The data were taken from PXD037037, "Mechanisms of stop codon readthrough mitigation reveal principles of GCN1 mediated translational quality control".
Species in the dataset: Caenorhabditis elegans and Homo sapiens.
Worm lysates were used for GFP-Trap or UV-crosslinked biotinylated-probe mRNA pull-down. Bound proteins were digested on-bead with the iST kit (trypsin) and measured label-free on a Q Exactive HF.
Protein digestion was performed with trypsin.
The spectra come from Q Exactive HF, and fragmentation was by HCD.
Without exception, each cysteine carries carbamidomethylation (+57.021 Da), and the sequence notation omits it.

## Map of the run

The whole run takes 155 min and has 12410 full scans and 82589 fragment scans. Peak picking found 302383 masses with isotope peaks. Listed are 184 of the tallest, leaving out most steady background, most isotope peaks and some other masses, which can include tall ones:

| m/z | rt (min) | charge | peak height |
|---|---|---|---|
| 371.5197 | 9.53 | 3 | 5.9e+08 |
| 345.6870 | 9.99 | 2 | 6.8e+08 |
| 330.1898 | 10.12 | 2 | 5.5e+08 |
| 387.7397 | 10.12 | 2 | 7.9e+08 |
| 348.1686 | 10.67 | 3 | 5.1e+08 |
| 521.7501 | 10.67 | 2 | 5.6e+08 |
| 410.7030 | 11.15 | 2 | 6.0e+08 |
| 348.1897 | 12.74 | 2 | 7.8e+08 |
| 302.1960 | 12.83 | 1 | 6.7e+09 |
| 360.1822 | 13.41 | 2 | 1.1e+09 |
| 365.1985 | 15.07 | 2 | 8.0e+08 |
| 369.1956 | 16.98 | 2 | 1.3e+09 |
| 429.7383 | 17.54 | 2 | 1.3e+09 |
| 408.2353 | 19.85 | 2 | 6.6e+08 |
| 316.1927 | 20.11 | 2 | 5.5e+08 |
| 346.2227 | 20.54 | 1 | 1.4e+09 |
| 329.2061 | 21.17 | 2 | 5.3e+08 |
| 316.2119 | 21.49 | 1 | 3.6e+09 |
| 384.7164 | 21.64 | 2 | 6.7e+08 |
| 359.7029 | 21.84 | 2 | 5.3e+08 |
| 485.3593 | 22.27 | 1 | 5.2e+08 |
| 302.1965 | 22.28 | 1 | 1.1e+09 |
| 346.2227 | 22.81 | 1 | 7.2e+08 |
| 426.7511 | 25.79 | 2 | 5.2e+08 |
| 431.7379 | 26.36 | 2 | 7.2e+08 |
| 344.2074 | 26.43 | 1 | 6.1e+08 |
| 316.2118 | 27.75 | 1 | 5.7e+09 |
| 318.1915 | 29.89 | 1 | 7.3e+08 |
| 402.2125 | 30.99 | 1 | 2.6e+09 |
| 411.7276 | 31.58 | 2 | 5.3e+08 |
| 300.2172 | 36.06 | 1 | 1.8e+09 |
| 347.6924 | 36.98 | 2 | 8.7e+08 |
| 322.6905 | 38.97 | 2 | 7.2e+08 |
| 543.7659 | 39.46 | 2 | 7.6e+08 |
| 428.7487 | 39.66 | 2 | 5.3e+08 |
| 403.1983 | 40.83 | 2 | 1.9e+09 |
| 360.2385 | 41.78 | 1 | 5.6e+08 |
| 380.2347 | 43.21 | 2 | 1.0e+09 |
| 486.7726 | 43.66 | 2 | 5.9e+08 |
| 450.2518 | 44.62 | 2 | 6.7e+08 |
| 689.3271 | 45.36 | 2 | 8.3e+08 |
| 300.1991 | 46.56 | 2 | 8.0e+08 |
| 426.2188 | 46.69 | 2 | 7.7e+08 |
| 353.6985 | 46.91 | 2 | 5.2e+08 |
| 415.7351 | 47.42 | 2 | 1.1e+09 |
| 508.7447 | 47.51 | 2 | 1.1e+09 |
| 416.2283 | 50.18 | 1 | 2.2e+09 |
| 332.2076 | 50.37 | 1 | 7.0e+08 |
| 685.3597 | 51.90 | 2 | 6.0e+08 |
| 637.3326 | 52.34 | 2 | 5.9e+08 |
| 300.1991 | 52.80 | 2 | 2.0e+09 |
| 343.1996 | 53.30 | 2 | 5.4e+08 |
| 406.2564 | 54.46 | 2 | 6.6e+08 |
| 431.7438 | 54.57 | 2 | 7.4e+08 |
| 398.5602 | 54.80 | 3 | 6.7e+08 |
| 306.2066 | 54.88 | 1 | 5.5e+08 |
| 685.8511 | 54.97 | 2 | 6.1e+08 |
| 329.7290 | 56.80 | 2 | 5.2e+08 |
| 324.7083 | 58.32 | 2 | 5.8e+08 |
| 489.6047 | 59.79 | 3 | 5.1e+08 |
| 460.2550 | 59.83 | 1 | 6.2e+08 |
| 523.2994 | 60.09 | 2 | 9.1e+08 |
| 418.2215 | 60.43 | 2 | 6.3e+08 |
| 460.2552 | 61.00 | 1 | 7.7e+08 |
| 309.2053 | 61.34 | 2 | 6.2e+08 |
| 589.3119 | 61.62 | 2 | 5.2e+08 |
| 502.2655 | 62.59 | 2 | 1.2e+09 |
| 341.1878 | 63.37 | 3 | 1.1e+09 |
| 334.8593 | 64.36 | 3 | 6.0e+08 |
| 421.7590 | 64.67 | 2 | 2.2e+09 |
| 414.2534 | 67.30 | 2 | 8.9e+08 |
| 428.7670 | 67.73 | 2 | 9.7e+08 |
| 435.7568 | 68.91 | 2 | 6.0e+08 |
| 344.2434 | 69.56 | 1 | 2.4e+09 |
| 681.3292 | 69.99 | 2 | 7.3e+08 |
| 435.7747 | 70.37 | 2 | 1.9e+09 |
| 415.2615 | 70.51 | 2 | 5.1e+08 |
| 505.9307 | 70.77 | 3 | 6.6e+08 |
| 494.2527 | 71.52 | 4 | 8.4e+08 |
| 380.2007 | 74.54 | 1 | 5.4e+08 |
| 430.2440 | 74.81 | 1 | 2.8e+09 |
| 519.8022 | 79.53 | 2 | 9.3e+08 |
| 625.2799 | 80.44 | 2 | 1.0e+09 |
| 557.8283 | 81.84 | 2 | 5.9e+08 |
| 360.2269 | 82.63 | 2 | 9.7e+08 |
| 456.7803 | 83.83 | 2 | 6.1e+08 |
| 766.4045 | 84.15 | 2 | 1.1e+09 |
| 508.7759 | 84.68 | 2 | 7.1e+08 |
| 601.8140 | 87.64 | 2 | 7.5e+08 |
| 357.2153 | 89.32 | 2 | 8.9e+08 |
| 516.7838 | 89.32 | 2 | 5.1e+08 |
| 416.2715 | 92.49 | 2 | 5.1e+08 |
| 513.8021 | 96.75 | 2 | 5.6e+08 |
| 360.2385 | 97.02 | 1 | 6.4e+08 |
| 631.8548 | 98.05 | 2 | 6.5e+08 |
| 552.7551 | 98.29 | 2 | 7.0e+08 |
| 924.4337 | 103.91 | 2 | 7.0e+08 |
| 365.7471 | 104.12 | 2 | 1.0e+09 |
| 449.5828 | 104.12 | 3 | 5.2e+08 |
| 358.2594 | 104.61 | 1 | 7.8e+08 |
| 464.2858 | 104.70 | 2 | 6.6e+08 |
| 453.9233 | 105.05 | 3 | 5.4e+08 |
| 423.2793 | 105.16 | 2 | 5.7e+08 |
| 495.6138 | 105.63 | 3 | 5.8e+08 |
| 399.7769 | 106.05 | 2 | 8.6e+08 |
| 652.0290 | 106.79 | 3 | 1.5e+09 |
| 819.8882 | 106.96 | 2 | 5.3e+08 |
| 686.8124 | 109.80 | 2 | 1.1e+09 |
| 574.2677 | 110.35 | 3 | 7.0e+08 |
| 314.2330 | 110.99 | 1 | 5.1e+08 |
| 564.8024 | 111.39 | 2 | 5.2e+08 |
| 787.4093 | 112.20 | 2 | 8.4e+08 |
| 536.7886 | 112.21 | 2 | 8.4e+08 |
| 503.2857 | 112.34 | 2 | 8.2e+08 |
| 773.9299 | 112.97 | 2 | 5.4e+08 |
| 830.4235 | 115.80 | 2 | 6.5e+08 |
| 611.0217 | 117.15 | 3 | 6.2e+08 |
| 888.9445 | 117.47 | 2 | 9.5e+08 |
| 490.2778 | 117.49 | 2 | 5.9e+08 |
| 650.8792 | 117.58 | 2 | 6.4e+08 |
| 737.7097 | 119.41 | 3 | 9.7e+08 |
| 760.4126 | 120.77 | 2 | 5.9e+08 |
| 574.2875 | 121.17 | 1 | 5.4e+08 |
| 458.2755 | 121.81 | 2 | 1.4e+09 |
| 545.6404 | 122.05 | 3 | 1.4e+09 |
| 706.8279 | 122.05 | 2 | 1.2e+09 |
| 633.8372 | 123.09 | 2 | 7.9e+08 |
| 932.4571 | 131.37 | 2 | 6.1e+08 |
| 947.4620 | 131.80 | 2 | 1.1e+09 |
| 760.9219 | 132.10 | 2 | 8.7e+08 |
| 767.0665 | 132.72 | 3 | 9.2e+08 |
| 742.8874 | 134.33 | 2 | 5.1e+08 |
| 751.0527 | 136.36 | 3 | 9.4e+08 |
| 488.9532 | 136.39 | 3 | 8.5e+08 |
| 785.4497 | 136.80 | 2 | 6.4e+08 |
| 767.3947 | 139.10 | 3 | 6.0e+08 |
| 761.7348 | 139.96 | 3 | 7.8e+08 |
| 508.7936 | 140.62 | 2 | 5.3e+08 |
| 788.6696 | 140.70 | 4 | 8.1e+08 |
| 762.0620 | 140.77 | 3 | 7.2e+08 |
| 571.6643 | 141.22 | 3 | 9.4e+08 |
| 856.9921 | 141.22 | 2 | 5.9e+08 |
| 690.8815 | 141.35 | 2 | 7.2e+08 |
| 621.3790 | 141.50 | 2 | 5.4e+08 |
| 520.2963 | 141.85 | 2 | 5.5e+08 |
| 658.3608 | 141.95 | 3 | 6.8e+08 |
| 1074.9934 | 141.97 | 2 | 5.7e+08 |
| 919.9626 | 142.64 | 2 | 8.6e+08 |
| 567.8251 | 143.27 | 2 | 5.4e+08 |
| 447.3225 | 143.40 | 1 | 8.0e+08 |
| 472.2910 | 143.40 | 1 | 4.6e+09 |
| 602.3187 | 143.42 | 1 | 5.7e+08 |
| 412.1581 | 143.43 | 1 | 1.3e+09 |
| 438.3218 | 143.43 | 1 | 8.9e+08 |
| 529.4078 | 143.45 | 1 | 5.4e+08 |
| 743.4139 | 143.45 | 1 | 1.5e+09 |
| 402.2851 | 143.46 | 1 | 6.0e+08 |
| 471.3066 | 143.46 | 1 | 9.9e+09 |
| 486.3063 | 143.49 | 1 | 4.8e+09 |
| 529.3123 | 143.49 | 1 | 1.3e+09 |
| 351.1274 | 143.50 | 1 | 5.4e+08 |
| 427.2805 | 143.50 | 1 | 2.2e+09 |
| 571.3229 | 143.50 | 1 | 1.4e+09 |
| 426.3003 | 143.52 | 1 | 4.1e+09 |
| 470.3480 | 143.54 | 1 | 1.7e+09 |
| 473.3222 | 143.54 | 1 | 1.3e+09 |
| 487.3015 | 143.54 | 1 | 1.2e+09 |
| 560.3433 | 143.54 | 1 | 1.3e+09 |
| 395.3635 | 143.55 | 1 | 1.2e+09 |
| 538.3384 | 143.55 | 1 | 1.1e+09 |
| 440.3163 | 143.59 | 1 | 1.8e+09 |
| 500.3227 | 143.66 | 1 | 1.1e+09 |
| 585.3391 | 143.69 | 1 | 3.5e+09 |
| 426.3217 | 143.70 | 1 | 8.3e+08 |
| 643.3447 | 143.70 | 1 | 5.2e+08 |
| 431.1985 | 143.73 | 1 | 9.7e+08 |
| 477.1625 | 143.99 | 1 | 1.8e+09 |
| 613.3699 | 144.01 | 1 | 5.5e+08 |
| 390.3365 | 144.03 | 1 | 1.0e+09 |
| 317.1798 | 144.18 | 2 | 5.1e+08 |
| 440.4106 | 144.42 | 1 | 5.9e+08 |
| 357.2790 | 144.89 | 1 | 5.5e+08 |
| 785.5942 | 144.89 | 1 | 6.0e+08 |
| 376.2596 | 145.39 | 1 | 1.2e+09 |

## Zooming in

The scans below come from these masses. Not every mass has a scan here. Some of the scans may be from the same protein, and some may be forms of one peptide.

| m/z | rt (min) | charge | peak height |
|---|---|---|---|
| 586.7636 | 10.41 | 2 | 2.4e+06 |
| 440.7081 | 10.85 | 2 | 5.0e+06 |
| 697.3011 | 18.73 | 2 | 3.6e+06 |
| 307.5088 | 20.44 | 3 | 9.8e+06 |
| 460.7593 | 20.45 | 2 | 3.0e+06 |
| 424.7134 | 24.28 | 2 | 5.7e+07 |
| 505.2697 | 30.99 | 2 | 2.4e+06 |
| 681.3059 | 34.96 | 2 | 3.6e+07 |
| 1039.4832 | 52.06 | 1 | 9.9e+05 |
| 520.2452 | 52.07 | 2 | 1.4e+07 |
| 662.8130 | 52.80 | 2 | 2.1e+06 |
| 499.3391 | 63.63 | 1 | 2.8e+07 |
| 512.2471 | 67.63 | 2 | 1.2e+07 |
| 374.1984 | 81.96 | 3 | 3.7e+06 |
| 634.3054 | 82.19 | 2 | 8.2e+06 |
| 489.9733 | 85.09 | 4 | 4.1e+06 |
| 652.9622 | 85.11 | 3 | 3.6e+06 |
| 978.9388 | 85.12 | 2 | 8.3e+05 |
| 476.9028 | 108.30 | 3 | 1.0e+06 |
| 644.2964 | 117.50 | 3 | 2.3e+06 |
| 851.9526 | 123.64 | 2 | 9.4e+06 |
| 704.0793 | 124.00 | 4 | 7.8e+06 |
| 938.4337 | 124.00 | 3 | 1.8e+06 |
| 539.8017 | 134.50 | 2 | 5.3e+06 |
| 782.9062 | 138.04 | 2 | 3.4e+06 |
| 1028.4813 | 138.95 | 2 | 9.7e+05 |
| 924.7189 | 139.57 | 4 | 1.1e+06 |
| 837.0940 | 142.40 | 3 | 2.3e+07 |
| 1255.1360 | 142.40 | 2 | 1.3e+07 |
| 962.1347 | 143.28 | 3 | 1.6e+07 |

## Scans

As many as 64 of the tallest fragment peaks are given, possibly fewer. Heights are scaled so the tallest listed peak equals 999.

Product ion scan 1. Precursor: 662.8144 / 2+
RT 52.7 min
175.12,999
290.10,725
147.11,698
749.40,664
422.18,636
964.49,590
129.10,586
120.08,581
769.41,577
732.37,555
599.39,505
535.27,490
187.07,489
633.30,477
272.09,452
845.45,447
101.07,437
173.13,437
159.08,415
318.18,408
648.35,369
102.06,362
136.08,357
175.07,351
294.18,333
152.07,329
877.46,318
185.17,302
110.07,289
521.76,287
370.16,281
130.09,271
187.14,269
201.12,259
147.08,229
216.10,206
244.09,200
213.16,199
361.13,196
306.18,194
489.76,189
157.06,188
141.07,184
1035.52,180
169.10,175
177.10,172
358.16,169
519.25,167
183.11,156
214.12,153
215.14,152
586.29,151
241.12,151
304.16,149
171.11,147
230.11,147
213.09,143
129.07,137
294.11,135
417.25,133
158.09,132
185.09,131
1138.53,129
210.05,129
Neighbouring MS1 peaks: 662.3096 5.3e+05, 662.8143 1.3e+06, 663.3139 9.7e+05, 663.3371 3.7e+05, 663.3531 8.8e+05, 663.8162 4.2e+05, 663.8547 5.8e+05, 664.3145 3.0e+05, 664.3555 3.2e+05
Labelled peaks: 101.07 imm Q; 147.08 a2; 157.06 b2-H2O; 158.09 y1-NH3; 175.07 b2; 175.12 y1; 272.09 b3-H2O; 290.10 b3; 361.13 b4; 422.18 y3; 535.27 y4; 648.35 y5; 732.37 y6-NH3; 749.40 y6; 877.46 y7; 964.49 y8; 1035.52 y9
Candidates, best first: {"SSDASQTLISCR": "almost certain"}
From: Vitellogenin-5 (vit-5, P06125)

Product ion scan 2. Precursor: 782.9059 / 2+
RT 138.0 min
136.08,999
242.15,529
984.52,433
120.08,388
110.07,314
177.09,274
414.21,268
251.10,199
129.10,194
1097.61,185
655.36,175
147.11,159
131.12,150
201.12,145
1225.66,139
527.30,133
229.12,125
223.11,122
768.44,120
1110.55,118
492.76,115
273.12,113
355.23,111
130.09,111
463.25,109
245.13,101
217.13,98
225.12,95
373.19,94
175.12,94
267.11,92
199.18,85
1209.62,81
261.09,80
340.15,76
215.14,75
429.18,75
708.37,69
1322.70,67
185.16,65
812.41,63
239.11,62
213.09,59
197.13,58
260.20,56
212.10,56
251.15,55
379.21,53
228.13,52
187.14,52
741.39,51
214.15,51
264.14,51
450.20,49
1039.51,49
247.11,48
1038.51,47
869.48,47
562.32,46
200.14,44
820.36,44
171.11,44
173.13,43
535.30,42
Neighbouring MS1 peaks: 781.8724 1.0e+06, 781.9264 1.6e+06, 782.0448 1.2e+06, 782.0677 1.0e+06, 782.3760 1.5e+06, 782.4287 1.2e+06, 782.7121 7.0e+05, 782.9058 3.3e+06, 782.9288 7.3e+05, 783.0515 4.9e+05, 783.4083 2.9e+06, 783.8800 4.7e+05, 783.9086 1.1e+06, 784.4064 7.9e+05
Labelled peaks: 110.07 imm H; 136.08 imm Y; 177.09 y2; 187.14 internal LT-CO; 197.13 internal LT-H2O; 201.12 internal DI-CO; 214.15 internal LQ-CO; 215.14 internal LT; 223.11 internal YS-CO; 229.12 internal DI; 242.15 internal LQ; 251.10 internal YS; 251.15 internal IH; 340.15 y3; 355.23 internal LQL; 379.21 internal HLQ; 414.21 b3; 450.20 y4-H2O; 492.76 b8(2+); 527.30 b4; 655.36 b5; 768.44 b6; 869.48 b7; 984.52 b8; 1038.51 y9; 1097.61 b9; 1225.66 b10
Candidates, best first: {"YIHLQLTDIQYSA": "almost certain"}
From: Vitellogenin-5 (vit-5, P06125)

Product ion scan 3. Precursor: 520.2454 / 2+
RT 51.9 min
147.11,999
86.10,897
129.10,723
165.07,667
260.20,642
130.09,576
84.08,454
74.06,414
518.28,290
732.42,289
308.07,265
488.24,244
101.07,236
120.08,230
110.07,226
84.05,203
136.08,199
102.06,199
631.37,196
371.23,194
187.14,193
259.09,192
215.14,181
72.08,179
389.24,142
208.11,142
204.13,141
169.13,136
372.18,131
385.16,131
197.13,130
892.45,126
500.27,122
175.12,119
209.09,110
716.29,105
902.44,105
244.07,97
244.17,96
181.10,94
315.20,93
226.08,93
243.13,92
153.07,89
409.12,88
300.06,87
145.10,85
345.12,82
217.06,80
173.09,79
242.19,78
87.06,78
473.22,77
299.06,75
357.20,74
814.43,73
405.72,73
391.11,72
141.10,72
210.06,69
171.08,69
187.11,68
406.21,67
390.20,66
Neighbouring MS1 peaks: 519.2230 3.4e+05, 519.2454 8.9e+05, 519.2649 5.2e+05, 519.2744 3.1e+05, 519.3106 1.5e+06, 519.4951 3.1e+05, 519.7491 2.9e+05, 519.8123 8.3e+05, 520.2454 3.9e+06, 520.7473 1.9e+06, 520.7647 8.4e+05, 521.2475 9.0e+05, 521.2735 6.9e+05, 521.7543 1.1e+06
Labelled peaks: 74.06 imm T; 84.05 imm E-H2O; 84.08 imm K-NH3; 86.10 imm L/I; 102.06 imm E; 129.10 y1-H2O; 130.09 y1-NH3; 147.11 y1; 242.19 y2-H2O; 260.20 y2; 308.07 b2; 345.12 b3-CH4SO; 371.23 y3-H2O; 372.18 internal IEE; 389.24 y3; 391.11 b3-H2O; 409.12 b3; 473.22 internal TIEE; 488.24 precursor-CH4SO(2+); 500.27 y4-H2O; 518.28 y4; 631.37 y5; 732.42 y6; 892.45 y7
Candidates, best first: {"M(ox)CTIEELK": "almost certain"}
From: Vitellogenin-5 (vit-5, P06125) (or a close relative)

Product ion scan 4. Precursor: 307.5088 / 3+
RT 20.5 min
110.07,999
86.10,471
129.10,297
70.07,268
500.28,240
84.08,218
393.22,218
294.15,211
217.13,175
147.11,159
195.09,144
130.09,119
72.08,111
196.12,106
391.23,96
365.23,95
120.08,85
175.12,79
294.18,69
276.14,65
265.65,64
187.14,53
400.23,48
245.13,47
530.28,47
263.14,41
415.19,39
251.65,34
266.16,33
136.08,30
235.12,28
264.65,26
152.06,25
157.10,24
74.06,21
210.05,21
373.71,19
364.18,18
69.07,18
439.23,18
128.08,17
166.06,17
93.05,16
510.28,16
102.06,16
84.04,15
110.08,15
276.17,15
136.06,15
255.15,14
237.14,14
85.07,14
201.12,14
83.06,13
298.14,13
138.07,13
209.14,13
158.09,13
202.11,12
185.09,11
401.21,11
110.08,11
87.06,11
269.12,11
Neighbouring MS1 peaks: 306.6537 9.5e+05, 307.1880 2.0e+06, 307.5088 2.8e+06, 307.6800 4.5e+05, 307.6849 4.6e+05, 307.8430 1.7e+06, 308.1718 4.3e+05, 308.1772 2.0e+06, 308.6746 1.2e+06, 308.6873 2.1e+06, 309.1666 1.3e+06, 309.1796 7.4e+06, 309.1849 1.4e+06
Labelled peaks: 70.07 imm P; 72.08 imm V; 74.06 y1(2+); 84.08 imm K-NH3; 110.07 imm H; 120.08 imm F; 129.10 y1-H2O; 130.09 y1-NH3; 147.11 y1; 157.10 internal GV; 195.09 b2; 196.12 y3(2+); 209.14 internal VH-CO; 217.13 internal PF-CO; 235.12 internal HP; 237.14 internal VH; 245.13 internal PF; 265.65 b5(2+); 266.16 a3; 276.14 b3-H2O; 294.18 y2; 365.23 a4; 391.23 y3; 393.22 b4; 510.28 y4-H2O; 530.28 b5
Candidates, best first: {"HGVVHPFK": "almost certain"}
From: Cathepsin F (tag-196, O16454)

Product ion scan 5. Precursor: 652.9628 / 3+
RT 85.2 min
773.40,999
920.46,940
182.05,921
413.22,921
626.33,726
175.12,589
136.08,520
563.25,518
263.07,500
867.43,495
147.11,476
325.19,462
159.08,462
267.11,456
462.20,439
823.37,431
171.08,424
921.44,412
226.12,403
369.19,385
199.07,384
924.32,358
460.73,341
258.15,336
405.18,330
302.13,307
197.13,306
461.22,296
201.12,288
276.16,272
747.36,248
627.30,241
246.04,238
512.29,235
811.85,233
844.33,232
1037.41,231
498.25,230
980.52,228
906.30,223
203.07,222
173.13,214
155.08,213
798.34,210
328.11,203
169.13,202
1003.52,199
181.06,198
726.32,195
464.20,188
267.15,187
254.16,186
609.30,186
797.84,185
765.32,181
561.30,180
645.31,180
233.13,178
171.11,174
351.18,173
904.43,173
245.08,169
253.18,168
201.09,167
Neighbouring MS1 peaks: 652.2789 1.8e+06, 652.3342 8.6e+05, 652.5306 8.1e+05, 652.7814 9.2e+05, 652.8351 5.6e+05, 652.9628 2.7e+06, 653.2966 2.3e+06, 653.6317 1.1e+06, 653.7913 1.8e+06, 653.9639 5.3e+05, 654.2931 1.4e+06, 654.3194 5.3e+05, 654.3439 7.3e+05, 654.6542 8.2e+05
Labelled peaks: 147.11 y1; 199.07 b2-CH4SO; 258.15 y2-H2O; 263.07 b2; 276.16 y2; 328.11 b3-CH4SO; 351.18 internal NVH; 413.22 y3; 460.73 y7(2+); 498.25 internal FNVH; 512.29 y4; 609.30 y5-NH3; 626.33 y5; 773.40 y6; 906.30 b8-H2O; 920.46 y7; 921.44 y15(2+); 924.32 b8; 1037.41 b9
Candidates, best first: {"DM(ox)ESDKDSLFFNVHEK": "almost certain"}
From: Vitellogenin-5 (vit-5, P06125) (or a close relative)

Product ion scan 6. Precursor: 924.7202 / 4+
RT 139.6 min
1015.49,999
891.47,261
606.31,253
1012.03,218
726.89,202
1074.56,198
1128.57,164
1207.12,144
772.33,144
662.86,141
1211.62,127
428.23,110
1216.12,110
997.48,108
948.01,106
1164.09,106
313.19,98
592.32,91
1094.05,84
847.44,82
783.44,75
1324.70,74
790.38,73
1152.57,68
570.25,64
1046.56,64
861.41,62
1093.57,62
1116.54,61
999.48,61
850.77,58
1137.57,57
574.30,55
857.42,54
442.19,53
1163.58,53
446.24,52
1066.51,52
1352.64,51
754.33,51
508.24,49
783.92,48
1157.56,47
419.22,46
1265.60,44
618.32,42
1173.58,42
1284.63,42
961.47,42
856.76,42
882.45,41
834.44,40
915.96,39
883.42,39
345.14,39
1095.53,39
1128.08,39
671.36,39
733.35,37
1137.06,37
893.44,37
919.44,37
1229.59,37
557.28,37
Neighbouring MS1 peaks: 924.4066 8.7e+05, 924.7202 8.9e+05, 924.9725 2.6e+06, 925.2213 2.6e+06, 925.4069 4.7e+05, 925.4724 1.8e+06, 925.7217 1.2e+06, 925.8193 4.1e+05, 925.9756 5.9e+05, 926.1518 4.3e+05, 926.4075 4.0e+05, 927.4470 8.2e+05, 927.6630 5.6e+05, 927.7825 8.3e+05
Labelled peaks: 313.19 b3; 345.14 internal QSE; 428.23 y3-H2O; 442.19 internal PQSE; 446.24 y3; 508.24 y8(2+); 557.28 y4-NH3; 570.25 internal PQSEQ; 574.30 y4; 606.31 b10(2+); 662.86 b11(2+); 726.89 b12(2+); 772.33 internal PQSEQW(ox); 783.44 b13(2+); 790.38 y6; 856.76 b22(3+); 882.45 b15-H2O(2+); 891.47 b15(2+); 948.01 b16(2+); 961.47 b8; 997.48 y8-H2O; 1012.03 b17(2+); 1015.49 y8; 1046.56 a9; 1074.56 b9; 1093.57 b18(2+); 1095.53 y27(3+); 1128.08 b19-H2O(2+); 1128.57 y9; 1137.06 b19(2+); 1137.57 b19(2+) 13C; 1163.58 b20-H2O(2+); 1164.09 b20-NH3(2+); 1207.12 b21-H2O(2+); 1211.62 b10; 1216.12 b21(2+); 1284.63 b22(2+); 1324.70 b11; 1352.64 y11
Candidates, best first: {"LQAVDDRYIHLQLTDIQYSASHIPQSEQW(ox)PK": "about even", "LQAVDDRYIHLQLTDIQYSASHIPQSEQWP(ox)K": "less likely"}
From: Vitellogenin-5 (vit-5, P06125), if the peptide is right

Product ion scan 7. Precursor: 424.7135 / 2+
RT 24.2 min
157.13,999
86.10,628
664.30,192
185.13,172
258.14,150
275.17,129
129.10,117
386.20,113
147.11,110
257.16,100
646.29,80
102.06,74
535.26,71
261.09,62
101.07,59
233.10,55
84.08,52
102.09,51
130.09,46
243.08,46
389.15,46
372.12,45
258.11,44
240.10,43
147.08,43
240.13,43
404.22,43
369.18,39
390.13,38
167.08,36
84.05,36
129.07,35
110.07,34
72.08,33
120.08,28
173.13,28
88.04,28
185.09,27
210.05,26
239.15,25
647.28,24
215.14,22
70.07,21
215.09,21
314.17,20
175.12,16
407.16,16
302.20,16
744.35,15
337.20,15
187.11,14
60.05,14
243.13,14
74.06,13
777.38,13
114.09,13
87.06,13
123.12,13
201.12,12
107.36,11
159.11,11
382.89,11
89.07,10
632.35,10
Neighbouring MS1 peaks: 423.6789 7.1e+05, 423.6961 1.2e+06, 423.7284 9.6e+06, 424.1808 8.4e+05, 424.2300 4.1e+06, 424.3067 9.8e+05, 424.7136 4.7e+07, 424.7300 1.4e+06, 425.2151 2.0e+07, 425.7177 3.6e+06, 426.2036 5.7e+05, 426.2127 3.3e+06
Labelled peaks: 84.05 imm E-H2O; 84.08 imm K-NH3; 86.10 imm L/I; 101.07 imm Q; 102.06 imm E; 129.10 y1-H2O; 130.09 y1-NH3; 147.11 y1; 157.13 a2; 185.13 b2; 215.14 internal IE-CO; 233.10 internal EM-CO; 240.10 internal EQ-H2O; 243.08 internal EM-H2O; 243.13 internal IE; 257.16 y2-H2O; 258.11 internal EQ; 258.14 y2-NH3; 261.09 internal EM; 275.17 y2; 314.17 b3; 372.12 internal EME-H2O; 386.20 y3-H2O; 389.15 internal MEQ; 390.13 internal EME; 404.22 y3; 535.26 y4; 646.29 y5-H2O; 664.30 y5; 777.38 y6
Candidates, best first: {"AIEMEQK": "almost certain"}
From: Vitellogenin-5 (vit-5, P06125) (or a close relative)

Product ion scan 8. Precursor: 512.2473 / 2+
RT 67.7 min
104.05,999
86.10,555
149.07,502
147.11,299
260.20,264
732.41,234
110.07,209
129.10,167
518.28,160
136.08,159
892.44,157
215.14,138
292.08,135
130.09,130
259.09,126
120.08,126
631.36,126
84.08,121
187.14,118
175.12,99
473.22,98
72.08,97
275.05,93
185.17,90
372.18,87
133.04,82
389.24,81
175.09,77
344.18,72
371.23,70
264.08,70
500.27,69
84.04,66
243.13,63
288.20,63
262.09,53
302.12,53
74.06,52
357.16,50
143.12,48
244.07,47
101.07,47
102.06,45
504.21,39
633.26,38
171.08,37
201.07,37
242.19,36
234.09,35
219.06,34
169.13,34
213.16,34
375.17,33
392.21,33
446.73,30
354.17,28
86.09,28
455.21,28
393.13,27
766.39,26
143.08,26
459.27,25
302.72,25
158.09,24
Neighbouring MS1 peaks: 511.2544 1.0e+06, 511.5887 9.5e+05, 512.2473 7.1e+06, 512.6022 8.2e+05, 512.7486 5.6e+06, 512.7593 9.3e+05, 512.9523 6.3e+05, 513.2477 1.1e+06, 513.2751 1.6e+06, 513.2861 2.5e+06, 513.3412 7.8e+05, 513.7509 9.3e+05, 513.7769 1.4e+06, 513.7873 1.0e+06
Relative to scan 3, this peptide measures about 16.00 Da lighter. Shared peaks include that scan's y1, y2, y3, y4, y5, y6 and y7. Moved by the same mass: scan 3's b2 to 292.08, b3 to 393.13.
Labelled peaks: 74.06 imm T; 84.04 imm E-H2O; 84.08 imm K-NH3; 86.10 imm L/I; 102.06 imm E; 104.05 imm M; 129.10 y1-H2O; 130.09 y1-NH3; 133.04 imm C(cam); 147.11 y1; 187.14 internal TI-CO; 215.14 internal TI; 234.09 internal CT-CO; 242.19 y2-H2O; 243.13 internal IE; 244.07 internal CT-H2O; 259.09 internal EE; 260.20 y2; 262.09 internal CT; 264.08 a2; 292.08 b2; 344.18 internal TIE; 354.17 internal IEE-H2O; 357.16 internal CTI-H2O; 371.23 y3-H2O; 372.18 internal IEE; 375.17 internal CTI; 389.24 y3; 393.13 b3; 446.73 y7(2+); 473.22 internal TIEE; 500.27 y4-H2O; 504.21 internal CTIE; 518.28 y4; 631.36 y5; 732.41 y6; 892.44 y7
Candidates, best first: {"MCTIEELK": "almost certain"}
From: Vitellogenin-5 (vit-5, P06125) (or a close relative)

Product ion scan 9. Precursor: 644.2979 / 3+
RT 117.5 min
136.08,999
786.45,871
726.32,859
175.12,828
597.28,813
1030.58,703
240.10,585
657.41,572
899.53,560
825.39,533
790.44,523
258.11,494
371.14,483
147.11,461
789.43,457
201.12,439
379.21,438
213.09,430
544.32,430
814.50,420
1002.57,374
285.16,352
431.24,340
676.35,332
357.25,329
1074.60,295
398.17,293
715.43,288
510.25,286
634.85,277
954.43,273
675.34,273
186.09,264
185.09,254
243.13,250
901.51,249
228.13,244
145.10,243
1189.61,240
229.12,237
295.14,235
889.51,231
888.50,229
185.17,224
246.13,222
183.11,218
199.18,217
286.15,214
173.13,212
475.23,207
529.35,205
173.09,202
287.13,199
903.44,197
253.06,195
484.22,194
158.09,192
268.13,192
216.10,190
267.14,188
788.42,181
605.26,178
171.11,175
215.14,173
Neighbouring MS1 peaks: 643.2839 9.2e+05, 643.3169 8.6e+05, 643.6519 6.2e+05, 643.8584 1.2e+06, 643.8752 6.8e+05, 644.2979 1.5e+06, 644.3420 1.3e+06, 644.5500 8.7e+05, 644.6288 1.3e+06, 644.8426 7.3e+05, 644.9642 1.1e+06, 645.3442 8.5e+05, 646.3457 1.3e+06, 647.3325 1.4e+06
Labelled peaks: 136.08 imm Y; 158.09 y1-NH3; 175.12 y1; 216.10 internal GGT; 268.13 b3-H2O; 379.21 y3; 510.25 y4; 597.28 y5; 605.26 internal PGGTYE; 726.32 y6; 825.39 y7; 954.43 y8
Candidates, best first: {"GDLNTPGGTYEVESMGFR selected as M+1": "highly likely"}
From: Putative phospholipase B-like 3 (Y54F10AM.8, Q9BL07)

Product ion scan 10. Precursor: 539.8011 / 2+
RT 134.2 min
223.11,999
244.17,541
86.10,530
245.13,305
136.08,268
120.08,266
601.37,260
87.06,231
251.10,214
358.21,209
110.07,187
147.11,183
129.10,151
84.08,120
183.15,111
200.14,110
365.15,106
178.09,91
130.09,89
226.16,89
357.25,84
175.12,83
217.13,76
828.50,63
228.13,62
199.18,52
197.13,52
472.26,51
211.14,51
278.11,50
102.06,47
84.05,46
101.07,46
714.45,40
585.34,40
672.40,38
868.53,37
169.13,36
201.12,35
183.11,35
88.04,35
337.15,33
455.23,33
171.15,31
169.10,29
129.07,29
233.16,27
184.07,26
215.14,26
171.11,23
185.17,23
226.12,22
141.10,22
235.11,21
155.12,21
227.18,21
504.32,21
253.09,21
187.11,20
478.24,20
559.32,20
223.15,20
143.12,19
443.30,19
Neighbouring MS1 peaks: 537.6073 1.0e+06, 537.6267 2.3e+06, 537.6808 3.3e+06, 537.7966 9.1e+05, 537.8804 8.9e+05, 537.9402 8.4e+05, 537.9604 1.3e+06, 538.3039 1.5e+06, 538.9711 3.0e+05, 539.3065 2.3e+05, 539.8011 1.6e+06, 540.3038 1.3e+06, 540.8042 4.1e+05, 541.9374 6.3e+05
Labelled peaks: 84.08 imm K-NH3; 86.10 imm L/I; 87.06 imm N; 120.08 imm F; 129.10 y1-H2O; 130.09 y1-NH3; 136.08 imm Y; 147.11 y1; 183.15 internal IP-CO; 200.14 internal NI-CO; 211.14 internal IP; 217.13 internal PF-CO; 223.11 a2; 226.16 y2-H2O; 228.13 internal NI; 244.17 y2; 245.13 internal PF; 251.10 b2; 278.11 internal YN; 337.15 a3; 357.25 y3; 358.21 internal IPF; 365.15 b3; 472.26 internal NIPF; 504.32 y4; 601.37 y5; 714.45 y6; 828.50 y7
Candidates, best first: {"SYNIPFLPK": "almost certain"}
From: Putative phospholipase B-like 3 (Y54F10AM.8, Q9BL07)

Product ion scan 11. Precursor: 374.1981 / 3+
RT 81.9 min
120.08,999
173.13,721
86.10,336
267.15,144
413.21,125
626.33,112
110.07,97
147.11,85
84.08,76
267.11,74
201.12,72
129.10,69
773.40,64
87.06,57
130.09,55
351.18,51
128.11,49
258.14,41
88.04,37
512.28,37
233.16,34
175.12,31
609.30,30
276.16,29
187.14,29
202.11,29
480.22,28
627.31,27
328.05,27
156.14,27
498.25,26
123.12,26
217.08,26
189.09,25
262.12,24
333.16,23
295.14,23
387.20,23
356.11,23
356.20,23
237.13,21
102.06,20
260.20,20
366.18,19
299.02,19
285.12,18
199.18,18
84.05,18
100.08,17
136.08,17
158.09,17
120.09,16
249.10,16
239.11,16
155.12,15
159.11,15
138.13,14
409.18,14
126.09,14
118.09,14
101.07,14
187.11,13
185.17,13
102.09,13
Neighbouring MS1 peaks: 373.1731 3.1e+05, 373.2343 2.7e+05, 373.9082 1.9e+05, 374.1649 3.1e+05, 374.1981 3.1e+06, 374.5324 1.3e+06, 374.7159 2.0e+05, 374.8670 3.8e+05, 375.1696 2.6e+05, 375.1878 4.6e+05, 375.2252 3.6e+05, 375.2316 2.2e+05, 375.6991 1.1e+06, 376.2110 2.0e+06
Compared with scan 5, the neutral mass is about 836.29 Da lighter. The peaks in common include that scan's y1, y2, y3, y4, y5 and y6.
Labelled peaks: 84.05 imm E-H2O; 84.08 imm K-NH3; 86.10 imm L/I; 87.06 imm N; 102.06 imm E; 110.07 imm H; 120.08 imm F; 129.10 y1-H2O; 130.09 y1-NH3; 147.11 y1; 173.13 a2; 201.12 b2; 237.13 internal VH; 239.11 internal HE-CO; 249.10 internal HE-H2O; 258.14 y2-H2O; 262.12 internal FN; 267.11 internal HE; 267.15 internal FF-CO; 276.16 y2; 295.14 internal FF; 351.18 internal NVH; 366.18 internal VHE; 387.20 y6(2+); 409.18 internal FFN; 413.21 y3; 480.22 internal NVHE; 498.25 internal FNVH; 512.28 y4; 609.30 b5; 626.33 y5; 773.40 y6
Candidates, best first: {"SLFFNVHEK": "almost certain"}
From: Vitellogenin-5 (vit-5, P06125) (or a close relative)

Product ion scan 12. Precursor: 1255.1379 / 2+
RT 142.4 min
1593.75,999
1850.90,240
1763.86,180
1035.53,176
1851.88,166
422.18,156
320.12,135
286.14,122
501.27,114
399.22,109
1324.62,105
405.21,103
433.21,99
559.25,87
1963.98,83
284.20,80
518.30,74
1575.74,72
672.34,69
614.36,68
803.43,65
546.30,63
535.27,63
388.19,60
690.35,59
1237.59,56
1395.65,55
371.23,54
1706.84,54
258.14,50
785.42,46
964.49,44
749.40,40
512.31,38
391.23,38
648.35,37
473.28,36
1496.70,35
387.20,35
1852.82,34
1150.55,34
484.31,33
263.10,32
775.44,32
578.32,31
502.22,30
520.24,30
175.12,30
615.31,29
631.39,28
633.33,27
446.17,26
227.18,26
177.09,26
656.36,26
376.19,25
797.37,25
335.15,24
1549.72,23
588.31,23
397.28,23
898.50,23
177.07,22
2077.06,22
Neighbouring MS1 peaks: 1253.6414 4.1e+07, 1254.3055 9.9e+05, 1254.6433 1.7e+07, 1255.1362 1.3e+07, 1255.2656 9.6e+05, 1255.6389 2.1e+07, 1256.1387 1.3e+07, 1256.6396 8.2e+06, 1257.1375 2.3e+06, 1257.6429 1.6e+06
Against scan 1, this peptide measures about 1184.65 Da heavier. Shared peaks include that scan's y1, y3, y4, y5, y6, y8 and y9.
Labelled peaks: 175.12 y1; 227.18 internal LL; 258.14 internal LSG; 263.10 b2; 284.20 internal GLL; 286.14 internal DGL; 320.12 b3; 335.15 y2; 371.23 internal LLSG; 397.28 internal GLLL; 399.22 internal DGLL; 405.21 a4; 422.18 y3; 433.21 b4; 535.27 y4; 648.35 y5; 749.40 y6; 775.44 a8; 785.42 b8-H2O; 797.37 y15(2+); 803.43 b8; 898.50 b9-H2O; 964.49 y8; 1035.53 y9; 1150.55 y10; 1237.59 y11; 1324.62 y12; 1395.65 y13; 1496.70 y14; 1575.74 y15-H2O; 1593.75 y15; 1706.84 y16; 1763.86 y17; 1850.90 y18; 1963.98 y19; 2077.06 y20
Candidates, best first: {"FDGLLLSGLPTASSDASQTLISCR": "almost certain"}
From: Vitellogenin-5 (vit-5, P06125)

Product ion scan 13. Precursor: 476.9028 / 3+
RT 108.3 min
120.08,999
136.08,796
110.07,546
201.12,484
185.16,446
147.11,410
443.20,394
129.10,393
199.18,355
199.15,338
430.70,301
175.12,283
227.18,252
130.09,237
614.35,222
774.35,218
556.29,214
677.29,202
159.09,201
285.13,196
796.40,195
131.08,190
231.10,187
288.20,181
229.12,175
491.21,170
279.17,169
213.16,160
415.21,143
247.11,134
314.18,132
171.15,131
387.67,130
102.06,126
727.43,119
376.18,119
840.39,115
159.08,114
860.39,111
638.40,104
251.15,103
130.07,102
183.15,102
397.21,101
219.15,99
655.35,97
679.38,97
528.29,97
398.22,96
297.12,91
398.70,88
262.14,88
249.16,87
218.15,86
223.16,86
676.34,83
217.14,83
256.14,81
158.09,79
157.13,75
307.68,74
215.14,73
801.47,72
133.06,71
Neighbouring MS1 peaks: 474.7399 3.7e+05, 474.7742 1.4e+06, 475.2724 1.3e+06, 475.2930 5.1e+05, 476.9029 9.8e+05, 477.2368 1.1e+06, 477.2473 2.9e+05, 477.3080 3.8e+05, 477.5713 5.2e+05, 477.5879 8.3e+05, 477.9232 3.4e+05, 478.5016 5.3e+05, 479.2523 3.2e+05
Labelled peaks: 110.07 imm H; 120.08 imm F; 129.10 y1-H2O; 130.09 y1-NH3; 131.08 a2; 147.11 y1; 159.08 b2; 159.09 imm W; 262.14 y2; 376.18 y3; 387.67 y6(2+); 398.22 internal FHI; 415.21 a4; 443.20 b4; 491.21 y4; 528.29 a5; 556.29 b5; 655.35 b6; 677.29 y5; 774.35 y6
Candidates, best first: {"SAFHIVPWDNDK": "almost certain"}
From: VWFA domain-containing protein (vwa-8, Q19346)

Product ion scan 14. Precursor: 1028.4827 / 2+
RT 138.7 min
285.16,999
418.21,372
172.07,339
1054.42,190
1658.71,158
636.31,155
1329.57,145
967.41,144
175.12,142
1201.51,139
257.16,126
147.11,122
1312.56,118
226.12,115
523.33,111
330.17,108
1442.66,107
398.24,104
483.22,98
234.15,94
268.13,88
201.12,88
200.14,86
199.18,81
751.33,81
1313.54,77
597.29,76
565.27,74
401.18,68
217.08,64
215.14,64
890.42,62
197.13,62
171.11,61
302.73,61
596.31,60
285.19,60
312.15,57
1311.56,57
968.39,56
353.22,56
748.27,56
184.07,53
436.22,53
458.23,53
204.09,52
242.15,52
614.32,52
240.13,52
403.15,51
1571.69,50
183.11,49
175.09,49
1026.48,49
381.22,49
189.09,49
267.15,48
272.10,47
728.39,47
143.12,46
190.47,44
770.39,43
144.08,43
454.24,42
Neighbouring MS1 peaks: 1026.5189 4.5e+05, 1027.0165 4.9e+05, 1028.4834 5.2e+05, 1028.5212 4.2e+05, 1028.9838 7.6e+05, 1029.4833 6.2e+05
Labelled peaks: 143.12 internal GL-CO; 144.08 a2; 147.11 y1; 171.11 internal GL; 172.07 b2; 183.11 internal IS-H2O; 189.09 internal SE-CO; 201.12 internal IS; 217.08 internal SE; 234.15 y2; 242.15 internal IQ; 257.16 a3; 267.15 b3-H2O; 268.13 b3-NH3; 285.16 b3; 312.15 internal ISE-H2O; 330.17 internal ISE; 381.22 b4-NH3; 398.24 b4; 403.15 internal SEDA; 418.21 y3-H2O; 436.22 y3; 565.27 y4; 596.31 b6-H2O; 597.29 b6-NH3; 614.32 b6; 636.31 y5; 751.33 y6; 967.41 y8; 1054.42 y9; 1201.51 y10; 1311.56 y11-H2O; 1312.56 y11-NH3; 1329.57 y11; 1442.66 y12; 1571.69 y13; 1658.71 y14
Candidates, best first: {"NGLISEIQFSSEDAEW(ox)SK": "highly likely"}
From: Vitellogenin-5 (vit-5, P06125)

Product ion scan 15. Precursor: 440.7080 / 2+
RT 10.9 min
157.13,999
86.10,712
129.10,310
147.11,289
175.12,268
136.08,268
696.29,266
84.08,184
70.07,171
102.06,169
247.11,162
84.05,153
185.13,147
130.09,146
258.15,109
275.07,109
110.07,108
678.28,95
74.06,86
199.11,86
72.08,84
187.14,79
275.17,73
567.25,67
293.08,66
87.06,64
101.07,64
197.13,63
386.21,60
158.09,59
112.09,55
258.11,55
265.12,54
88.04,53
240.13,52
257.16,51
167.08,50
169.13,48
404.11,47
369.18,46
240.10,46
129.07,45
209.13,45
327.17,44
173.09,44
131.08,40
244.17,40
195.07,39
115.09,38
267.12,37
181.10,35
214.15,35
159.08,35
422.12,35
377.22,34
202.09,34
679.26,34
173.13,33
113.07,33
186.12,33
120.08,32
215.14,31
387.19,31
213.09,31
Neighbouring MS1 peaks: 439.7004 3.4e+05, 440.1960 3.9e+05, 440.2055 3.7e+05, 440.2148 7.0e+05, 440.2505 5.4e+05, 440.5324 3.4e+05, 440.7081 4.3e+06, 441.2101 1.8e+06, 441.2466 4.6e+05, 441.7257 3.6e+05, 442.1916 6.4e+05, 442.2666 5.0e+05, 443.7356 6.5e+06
Against scan 7, this peptide measures about 31.99 Da heavier. The peaks in common include that scan's b2, y1 and y2. Moved by the same mass: scan 7's y4 to 567.25, y5 to 696.29.
Labelled peaks: 84.05 imm E-H2O; 84.08 imm K-NH3; 86.10 imm L/I; 101.07 imm Q; 102.06 imm E; 129.10 y1-H2O; 130.09 y1-NH3; 147.11 y1; 157.13 a2; 185.13 b2; 240.10 internal EQ-H2O; 257.16 y2-H2O; 258.11 internal EQ; 258.15 y2-NH3; 275.07 internal EM(diox)-H2O; 275.17 y2; 293.08 internal EM(diox); 386.21 y3-H2O; 387.19 y3-NH3; 404.11 internal EM(diox)E-H2O; 422.12 internal EM(diox)E; 567.25 y4; 678.28 y5-H2O; 679.26 y5-NH3; 696.29 y5
Candidates, best first: {"AIEM(diox)EQK": "highly likely"}
From: Vitellogenin-5 (vit-5, P06125) (or a close relative)

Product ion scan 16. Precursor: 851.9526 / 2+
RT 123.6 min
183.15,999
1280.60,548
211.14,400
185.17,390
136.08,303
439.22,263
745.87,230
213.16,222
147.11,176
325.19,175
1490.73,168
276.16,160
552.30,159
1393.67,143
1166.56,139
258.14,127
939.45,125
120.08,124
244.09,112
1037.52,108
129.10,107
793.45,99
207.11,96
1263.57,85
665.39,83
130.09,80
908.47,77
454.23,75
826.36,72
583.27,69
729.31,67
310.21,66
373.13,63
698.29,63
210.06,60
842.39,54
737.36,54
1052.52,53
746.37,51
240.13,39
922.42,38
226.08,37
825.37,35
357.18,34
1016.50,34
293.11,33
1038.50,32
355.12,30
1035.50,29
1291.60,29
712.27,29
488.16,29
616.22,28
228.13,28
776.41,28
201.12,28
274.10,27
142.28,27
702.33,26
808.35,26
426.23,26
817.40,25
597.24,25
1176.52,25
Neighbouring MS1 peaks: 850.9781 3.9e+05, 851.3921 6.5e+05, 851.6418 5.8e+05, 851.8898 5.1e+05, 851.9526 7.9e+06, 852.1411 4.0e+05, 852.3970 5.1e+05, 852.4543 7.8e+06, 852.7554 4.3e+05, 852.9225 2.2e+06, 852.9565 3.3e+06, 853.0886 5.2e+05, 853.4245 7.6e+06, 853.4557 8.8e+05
Labelled peaks: 129.10 y1-H2O; 130.09 y1-NH3; 136.08 imm Y; 147.11 y1; 183.15 internal LP-CO; 185.17 a2; 211.14 internal LP; 213.16 b2; 226.08 internal NE-H2O; 228.13 internal IN; 244.09 internal NE; 258.14 y2-H2O; 276.16 y2; 293.11 internal YE; 310.21 b3; 325.19 internal PIN; 355.12 internal NEE-H2O; 357.18 internal INE; 373.13 internal NEE; 439.22 y3; 454.23 internal PINE; 488.16 internal NEED; 552.30 y4; 583.27 internal PINEE; 665.39 y5; 698.29 internal PINEED; 737.36 y12-NH3(2+); 745.87 y12(2+); 793.45 y6; 908.47 y7; 1037.52 y8; 1038.50 b9; 1166.56 y9; 1263.57 y10-NH3; 1280.60 y10; 1393.67 y11; 1490.73 y12
Candidates, best first: {"VLPINEEDQLLYEK": "almost certain"}
From: Cathepsin F (tag-196, O16454)

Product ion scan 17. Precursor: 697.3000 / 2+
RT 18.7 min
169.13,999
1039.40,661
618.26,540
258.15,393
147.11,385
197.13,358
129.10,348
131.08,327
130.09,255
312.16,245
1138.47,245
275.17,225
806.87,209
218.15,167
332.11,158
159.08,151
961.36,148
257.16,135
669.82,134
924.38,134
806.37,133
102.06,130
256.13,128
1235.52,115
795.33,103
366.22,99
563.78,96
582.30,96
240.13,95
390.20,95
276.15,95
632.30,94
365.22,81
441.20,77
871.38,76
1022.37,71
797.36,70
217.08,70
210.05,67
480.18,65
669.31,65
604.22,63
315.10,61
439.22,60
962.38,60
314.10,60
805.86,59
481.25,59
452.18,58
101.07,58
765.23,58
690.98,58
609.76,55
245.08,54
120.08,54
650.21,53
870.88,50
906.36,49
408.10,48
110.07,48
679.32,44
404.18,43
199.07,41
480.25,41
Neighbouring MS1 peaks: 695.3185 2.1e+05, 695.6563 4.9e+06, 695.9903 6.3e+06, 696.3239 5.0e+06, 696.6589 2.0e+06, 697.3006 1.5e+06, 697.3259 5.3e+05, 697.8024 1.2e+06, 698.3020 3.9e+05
Labelled peaks: 101.07 imm Q; 102.06 imm E; 129.10 y1-H2O; 130.09 y1-NH3; 131.08 a2; 147.11 y1; 159.08 b2; 169.13 internal PV-CO; 197.13 internal PV; 217.08 internal DE-CO; 245.08 internal DE; 256.13 b3; 257.16 y2-H2O; 258.15 y2-NH3; 275.17 y2; 312.16 internal PVD; 390.20 y3; 441.20 internal PVDE; 609.76 y10-NH3(2+); 618.26 y10(2+); 632.30 y5; 795.33 y6; 906.36 y7-H2O; 924.38 y7; 1022.37 y8-NH3; 1039.40 y8; 1138.47 y9; 1235.52 y10
Candidates, best first: {"SAPVDEM(diox)NQDQK": "highly likely"}
From: Vitellogenin-5 (vit-5, P06125)

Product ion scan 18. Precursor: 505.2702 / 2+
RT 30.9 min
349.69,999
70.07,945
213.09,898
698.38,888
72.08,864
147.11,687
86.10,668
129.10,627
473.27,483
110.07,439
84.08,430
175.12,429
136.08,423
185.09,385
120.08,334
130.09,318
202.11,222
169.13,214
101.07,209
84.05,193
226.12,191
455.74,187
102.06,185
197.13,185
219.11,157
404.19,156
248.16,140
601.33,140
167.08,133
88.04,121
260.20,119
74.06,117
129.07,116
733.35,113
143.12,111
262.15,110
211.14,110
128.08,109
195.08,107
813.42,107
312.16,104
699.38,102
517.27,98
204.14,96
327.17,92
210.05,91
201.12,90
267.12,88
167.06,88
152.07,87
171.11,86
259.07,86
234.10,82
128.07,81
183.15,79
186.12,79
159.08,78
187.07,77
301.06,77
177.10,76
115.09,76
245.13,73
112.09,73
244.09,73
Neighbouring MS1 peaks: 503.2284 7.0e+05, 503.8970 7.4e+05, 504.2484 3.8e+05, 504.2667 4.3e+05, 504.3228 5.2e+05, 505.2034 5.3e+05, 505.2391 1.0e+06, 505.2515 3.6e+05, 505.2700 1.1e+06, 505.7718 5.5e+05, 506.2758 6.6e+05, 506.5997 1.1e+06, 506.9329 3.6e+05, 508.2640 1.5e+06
Labelled peaks: 70.07 imm P; 72.08 imm V; 74.06 imm T; 84.05 imm Q-NH3; 84.08 imm K-NH3; 88.04 imm D; 101.07 imm Q; 129.07 internal GA; 129.10 y1-H2O; 130.09 y1-NH3; 147.11 y1; 169.13 a2; 185.09 internal PD-CO; 197.13 b2; 213.09 internal PD; 226.12 internal PQ; 248.16 y2; 312.16 b3; 327.17 internal PQT; 349.69 y7(2+); 455.74 y9(2+); 473.27 y4; 601.33 y6; 698.38 y7; 813.42 y8
Candidates, best first: {"VPDPGAPQTK": "almost certain"}
From: VWFA domain-containing protein (vwa-8, Q19346)

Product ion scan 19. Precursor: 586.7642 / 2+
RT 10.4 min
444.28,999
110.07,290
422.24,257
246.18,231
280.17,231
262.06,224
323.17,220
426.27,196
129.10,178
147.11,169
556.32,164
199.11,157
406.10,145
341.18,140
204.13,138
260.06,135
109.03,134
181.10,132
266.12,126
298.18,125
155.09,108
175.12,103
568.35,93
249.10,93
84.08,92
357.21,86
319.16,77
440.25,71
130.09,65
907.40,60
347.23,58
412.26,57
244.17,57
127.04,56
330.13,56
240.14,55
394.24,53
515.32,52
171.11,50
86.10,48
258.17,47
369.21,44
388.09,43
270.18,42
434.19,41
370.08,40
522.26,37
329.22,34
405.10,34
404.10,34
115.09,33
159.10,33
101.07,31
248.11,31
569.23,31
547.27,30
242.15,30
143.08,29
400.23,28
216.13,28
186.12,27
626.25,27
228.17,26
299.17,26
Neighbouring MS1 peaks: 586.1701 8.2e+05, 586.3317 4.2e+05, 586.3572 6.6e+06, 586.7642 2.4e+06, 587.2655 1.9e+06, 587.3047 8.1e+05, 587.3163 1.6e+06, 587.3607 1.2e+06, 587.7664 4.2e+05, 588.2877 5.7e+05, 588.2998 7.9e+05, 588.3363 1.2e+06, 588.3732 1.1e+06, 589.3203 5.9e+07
Labelled peaks: 84.08 imm K-NH3; 86.10 imm L/I; 101.07 imm Q; 110.07 imm H; 129.10 y1-H2O; 130.09 y1-NH3; 147.11 y1; 186.12 y2-H2O; 204.13 y2; 248.11 b2-H2O; 249.10 b2-NH3; 266.12 b2; 319.16 y3; 434.19 y4; 547.27 y5; 626.25 b6; 907.40 y9
Candidates, best first: {"HQTSGDLDDGK": "almost certain"}
From: VWFA domain-containing protein (vwa-8, Q19346)

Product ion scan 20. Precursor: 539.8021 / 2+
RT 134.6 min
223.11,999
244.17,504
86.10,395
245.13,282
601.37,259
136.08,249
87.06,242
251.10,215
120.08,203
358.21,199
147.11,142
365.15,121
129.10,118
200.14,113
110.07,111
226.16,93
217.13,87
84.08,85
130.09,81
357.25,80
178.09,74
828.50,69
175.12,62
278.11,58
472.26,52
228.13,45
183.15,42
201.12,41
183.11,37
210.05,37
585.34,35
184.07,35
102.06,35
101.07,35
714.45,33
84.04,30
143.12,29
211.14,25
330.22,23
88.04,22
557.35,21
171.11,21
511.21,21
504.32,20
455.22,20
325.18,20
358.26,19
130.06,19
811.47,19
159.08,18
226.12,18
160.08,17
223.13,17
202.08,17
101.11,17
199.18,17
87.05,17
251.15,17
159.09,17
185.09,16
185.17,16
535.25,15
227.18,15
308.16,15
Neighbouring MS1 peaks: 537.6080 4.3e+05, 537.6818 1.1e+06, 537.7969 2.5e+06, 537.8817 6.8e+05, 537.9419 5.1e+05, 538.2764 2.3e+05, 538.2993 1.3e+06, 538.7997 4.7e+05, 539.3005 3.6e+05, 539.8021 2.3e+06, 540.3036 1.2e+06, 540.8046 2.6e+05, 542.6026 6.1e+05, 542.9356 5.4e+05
Same precursor as scan 10 and at about the same time. The peaks in common include that scan's b3, y1, y2, y3, y4, y5, y6 and y7.
Labelled peaks: 84.08 imm K-NH3; 86.10 imm L/I; 87.06 imm N; 101.11 imm K; 120.08 imm F; 129.10 y1-H2O; 130.09 y1-NH3; 136.08 imm Y; 147.11 y1; 183.15 internal IP-CO; 200.14 internal NI-CO; 211.14 internal IP; 217.13 internal PF-CO; 223.11 a2; 226.16 y2-H2O; 228.13 internal NI; 244.17 y2; 245.13 internal PF; 251.10 b2; 278.11 internal YN; 325.18 internal NIP; 357.25 y3; 358.21 internal IPF; 365.15 b3; 472.26 internal NIPF; 504.32 y4; 601.37 y5; 714.45 y6; 811.47 y7-NH3; 828.50 y7
Candidates, best first: {"SYNIPFLPK": "almost certain"}
From: Putative phospholipase B-like 3 (Y54F10AM.8, Q9BL07)

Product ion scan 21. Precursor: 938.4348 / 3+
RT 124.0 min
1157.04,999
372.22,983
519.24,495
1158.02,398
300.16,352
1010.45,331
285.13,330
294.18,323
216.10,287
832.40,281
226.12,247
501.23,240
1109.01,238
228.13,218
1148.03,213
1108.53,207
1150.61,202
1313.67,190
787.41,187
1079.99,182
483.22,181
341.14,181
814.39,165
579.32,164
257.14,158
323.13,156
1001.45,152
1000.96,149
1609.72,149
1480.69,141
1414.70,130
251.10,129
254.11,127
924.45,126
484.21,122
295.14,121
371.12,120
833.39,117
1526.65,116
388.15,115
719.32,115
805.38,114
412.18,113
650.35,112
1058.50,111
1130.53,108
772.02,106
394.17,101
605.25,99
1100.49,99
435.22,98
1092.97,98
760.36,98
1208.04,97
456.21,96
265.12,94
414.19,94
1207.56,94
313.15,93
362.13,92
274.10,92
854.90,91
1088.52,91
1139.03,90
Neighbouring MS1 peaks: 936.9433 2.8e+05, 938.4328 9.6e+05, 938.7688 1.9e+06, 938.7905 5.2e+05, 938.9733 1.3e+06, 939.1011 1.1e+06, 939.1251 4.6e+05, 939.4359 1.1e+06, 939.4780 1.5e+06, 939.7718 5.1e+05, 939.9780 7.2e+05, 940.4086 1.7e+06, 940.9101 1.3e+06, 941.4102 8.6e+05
Labelled peaks: 216.10 internal GGT; 294.18 y2; 295.14 internal NTP-H2O; 313.15 internal NTP; 483.22 b5-H2O; 484.21 b5-NH3; 501.23 b5; 579.32 y5; 605.25 internal PGGTYE; 650.35 y6; 787.41 y7; 805.38 y14(2+); 854.90 y15(2+); 1000.96 y17(2+); 1079.99 y19(2+); 1148.03 y21-H2O(2+); 1157.04 y21(2+); 1207.56 y22(2+); 1480.69 y13
Candidates, best first: {"GDLNTPGGTYEVESMGFRDHAGLDFK": "highly likely"}
From: Putative phospholipase B-like 3 (Y54F10AM.8, Q9BL07)
Likely co-fragmented peptide: LADYTYSNYLTSIPQK/2 at m/z 938.98, with 300.16 b3; 372.22 y3; 1150.61 y10; 1313.67 y11

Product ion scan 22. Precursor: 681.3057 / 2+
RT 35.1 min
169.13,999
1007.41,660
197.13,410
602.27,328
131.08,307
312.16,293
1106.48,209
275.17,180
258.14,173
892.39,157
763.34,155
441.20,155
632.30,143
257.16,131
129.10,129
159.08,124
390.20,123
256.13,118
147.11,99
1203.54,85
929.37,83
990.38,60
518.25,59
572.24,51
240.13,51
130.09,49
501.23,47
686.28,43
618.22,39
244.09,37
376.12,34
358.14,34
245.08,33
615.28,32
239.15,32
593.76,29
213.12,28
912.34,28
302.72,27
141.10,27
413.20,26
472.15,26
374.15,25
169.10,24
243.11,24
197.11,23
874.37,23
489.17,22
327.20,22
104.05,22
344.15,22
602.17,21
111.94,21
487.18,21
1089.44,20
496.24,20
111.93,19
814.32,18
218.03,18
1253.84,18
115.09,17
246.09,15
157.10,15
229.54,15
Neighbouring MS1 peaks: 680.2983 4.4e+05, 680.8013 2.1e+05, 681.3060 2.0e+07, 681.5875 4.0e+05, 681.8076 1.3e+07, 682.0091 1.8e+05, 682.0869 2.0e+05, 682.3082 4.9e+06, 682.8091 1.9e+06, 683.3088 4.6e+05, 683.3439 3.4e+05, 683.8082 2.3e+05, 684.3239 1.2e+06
Against scan 17, this peptide measures about 31.99 Da lighter. Recurring here: scan 17's b2, b3, y1, y2, y3 and y5. Shifted by that mass: that scan's y6 to 763.34, y7 to 892.39, y8 to 1007.41, y9 to 1106.48, y10 to 1203.54.
Labelled peaks: 104.05 imm M; 129.10 y1-H2O; 130.09 y1-NH3; 131.08 a2; 141.10 internal AP-CO; 147.11 y1; 159.08 b2; 169.10 internal AP; 169.13 internal PV-CO; 197.13 internal PV; 243.11 internal NQ; 244.09 internal QD; 245.08 internal DE; 246.09 internal MN; 256.13 b3; 257.16 y2-H2O; 258.14 y2-NH3; 275.17 y2; 312.16 internal PVD; 344.15 internal VDE; 358.14 internal NQD; 374.15 internal MNQ; 376.12 internal DEM; 390.20 y3; 441.20 internal PVDE; 501.23 y4-NH3; 518.25 y4; 572.24 internal PVDEM; 593.76 y10-NH3(2+); 602.27 y10(2+); 615.28 y5-NH3; 632.30 y5; 686.28 internal PVDEMN; 763.34 y6; 874.37 y7-H2O; 892.39 y7; 1007.41 y8; 1106.48 y9; 1203.54 y10
Candidates, best first: {"SAPVDEMNQDQK": "almost certain"}
From: Vitellogenin-5 (vit-5, P06125)

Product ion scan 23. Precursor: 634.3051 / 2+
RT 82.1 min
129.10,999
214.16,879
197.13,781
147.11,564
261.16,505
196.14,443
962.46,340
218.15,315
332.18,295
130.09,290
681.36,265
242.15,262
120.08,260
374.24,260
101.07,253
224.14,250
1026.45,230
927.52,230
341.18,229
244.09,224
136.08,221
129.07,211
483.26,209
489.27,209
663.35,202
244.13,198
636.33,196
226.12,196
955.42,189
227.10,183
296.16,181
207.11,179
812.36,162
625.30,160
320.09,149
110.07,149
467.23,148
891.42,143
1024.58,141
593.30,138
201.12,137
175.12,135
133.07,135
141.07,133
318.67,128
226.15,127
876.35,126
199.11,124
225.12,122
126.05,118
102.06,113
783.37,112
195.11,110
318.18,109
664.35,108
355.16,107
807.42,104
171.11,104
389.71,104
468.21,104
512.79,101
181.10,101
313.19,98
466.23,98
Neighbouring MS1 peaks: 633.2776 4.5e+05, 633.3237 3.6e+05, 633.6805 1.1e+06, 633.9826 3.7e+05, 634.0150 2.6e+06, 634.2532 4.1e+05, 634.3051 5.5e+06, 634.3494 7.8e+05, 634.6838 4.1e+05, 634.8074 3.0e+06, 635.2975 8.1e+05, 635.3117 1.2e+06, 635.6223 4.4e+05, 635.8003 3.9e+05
Labelled peaks: 101.07 a1; 120.08 imm F; 129.07 internal AG; 129.10 y1-H2O; 130.09 y1-NH3; 147.11 y1; 214.16 a2; 224.14 b2-H2O; 225.12 b2-NH3; 242.15 b2; 244.09 internal AGD; 244.13 y2-NH3; 261.16 y2; 296.16 b3-NH3; 313.19 b3; 318.67 y5(2+); 320.09 internal GDM(ox); 374.24 y3; 467.23 b5-H2O; 468.21 b5-NH3; 489.27 y4; 625.30 precursor-H2O(2+); 636.33 y5; 783.37 y6; 876.35 b8-H2O; 891.42 y8-CH4SO; 955.42 y8; 962.46 y9-CH4SO; 1026.45 y9
Candidates, best first: {"QLAGDM(ox)FDLNK": "almost certain"}
From: Putative phospholipase B-like 3 (Y54F10AM.8, Q9BL07)

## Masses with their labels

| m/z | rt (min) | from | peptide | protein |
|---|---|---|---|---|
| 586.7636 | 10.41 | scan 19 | HQTSGDLDDGK | vwa-8 |
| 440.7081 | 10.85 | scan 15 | AIEM(diox)EQK | vit-5 (or a close relative) |
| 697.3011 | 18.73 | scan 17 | SAPVDEM(diox)NQDQK | vit-5 |
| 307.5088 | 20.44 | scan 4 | HGVVHPFK | tag-196 |
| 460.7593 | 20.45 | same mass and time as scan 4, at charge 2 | HGVVHPFK | tag-196 |
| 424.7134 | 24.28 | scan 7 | AIEMEQK | vit-5 (or a close relative) |
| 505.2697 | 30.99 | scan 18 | VPDPGAPQTK | vwa-8 |
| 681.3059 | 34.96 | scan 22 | SAPVDEMNQDQK | vit-5 |
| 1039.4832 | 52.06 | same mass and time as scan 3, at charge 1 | M(ox)CTIEELK | vit-5 (or a close relative) |
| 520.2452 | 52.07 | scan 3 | M(ox)CTIEELK | vit-5 (or a close relative) |
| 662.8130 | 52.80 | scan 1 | SSDASQTLISCR | vit-5 |
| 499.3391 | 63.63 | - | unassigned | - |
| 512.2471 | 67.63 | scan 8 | MCTIEELK | vit-5 (or a close relative) |
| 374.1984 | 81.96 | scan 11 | SLFFNVHEK | vit-5 (or a close relative) |
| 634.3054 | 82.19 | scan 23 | QLAGDM(ox)FDLNK | Y54F10AM.8 |
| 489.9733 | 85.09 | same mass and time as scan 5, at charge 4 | DM(ox)ESDKDSLFFNVHEK | vit-5 (or a close relative) |
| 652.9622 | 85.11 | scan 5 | DM(ox)ESDKDSLFFNVHEK | vit-5 (or a close relative) |
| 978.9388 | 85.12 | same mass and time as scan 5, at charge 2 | DM(ox)ESDKDSLFFNVHEK | vit-5 (or a close relative) |
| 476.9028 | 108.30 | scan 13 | SAFHIVPWDNDK | vwa-8 |
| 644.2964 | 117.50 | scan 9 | GDLNTPGGTYEVESMGFR selected as M+1 | Y54F10AM.8 |
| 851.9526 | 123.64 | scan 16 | VLPINEEDQLLYEK | tag-196 |
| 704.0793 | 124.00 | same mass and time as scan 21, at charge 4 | GDLNTPGGTYEVESMGFRDHAGLDFK | Y54F10AM.8 |
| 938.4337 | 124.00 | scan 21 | GDLNTPGGTYEVESMGFRDHAGLDFK | Y54F10AM.8 |
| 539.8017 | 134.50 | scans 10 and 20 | SYNIPFLPK | Y54F10AM.8 |
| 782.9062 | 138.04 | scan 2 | YIHLQLTDIQYSA | vit-5 |
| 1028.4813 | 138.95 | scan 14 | NGLISEIQFSSEDAEW(ox)SK | vit-5 |
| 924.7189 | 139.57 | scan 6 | LQAVDDRYIHLQLTDIQYSASHIPQSEQW(ox)PK (uncertain) | vit-5, if the peptide is right |
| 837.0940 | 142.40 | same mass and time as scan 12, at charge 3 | FDGLLLSGLPTASSDASQTLISCR | vit-5 |
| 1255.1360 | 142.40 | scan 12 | FDGLLLSGLPTASSDASQTLISCR | vit-5 |
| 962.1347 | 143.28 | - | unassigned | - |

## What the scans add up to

- Scans 1, 2, 3, 5, 7, 8, 11, 12, 14, 15, 17 and 22: 9 peptides of Vitellogenin-5 (vit-5, P06125). These scans cover residues 34-57, 67-79, 117-134, 149-176, 323-329 and 363-370 of its 1603 residues. 4 of the peptides could also come from a close relative. Scan 6 may belong here too.
- Scans 4 and 16: 2 peptides of Cathepsin F (tag-196, O16454). These scans cover residues 22-35 and 407-414 of its 477 residues.
- Scans 9, 10, 20, 21 and 23: 4 peptides of Putative phospholipase B-like 3 (Y54F10AM.8, Q9BL07). These scans cover residues 202-212, 406-414 and 489-514 of its 581 residues.
- Scans 13, 18 and 19: 3 peptides of VWFA domain-containing protein (vwa-8, Q19346). These scans cover residues 1381-1392, 1572-1582 and 1601-1610 of its 1804 residues.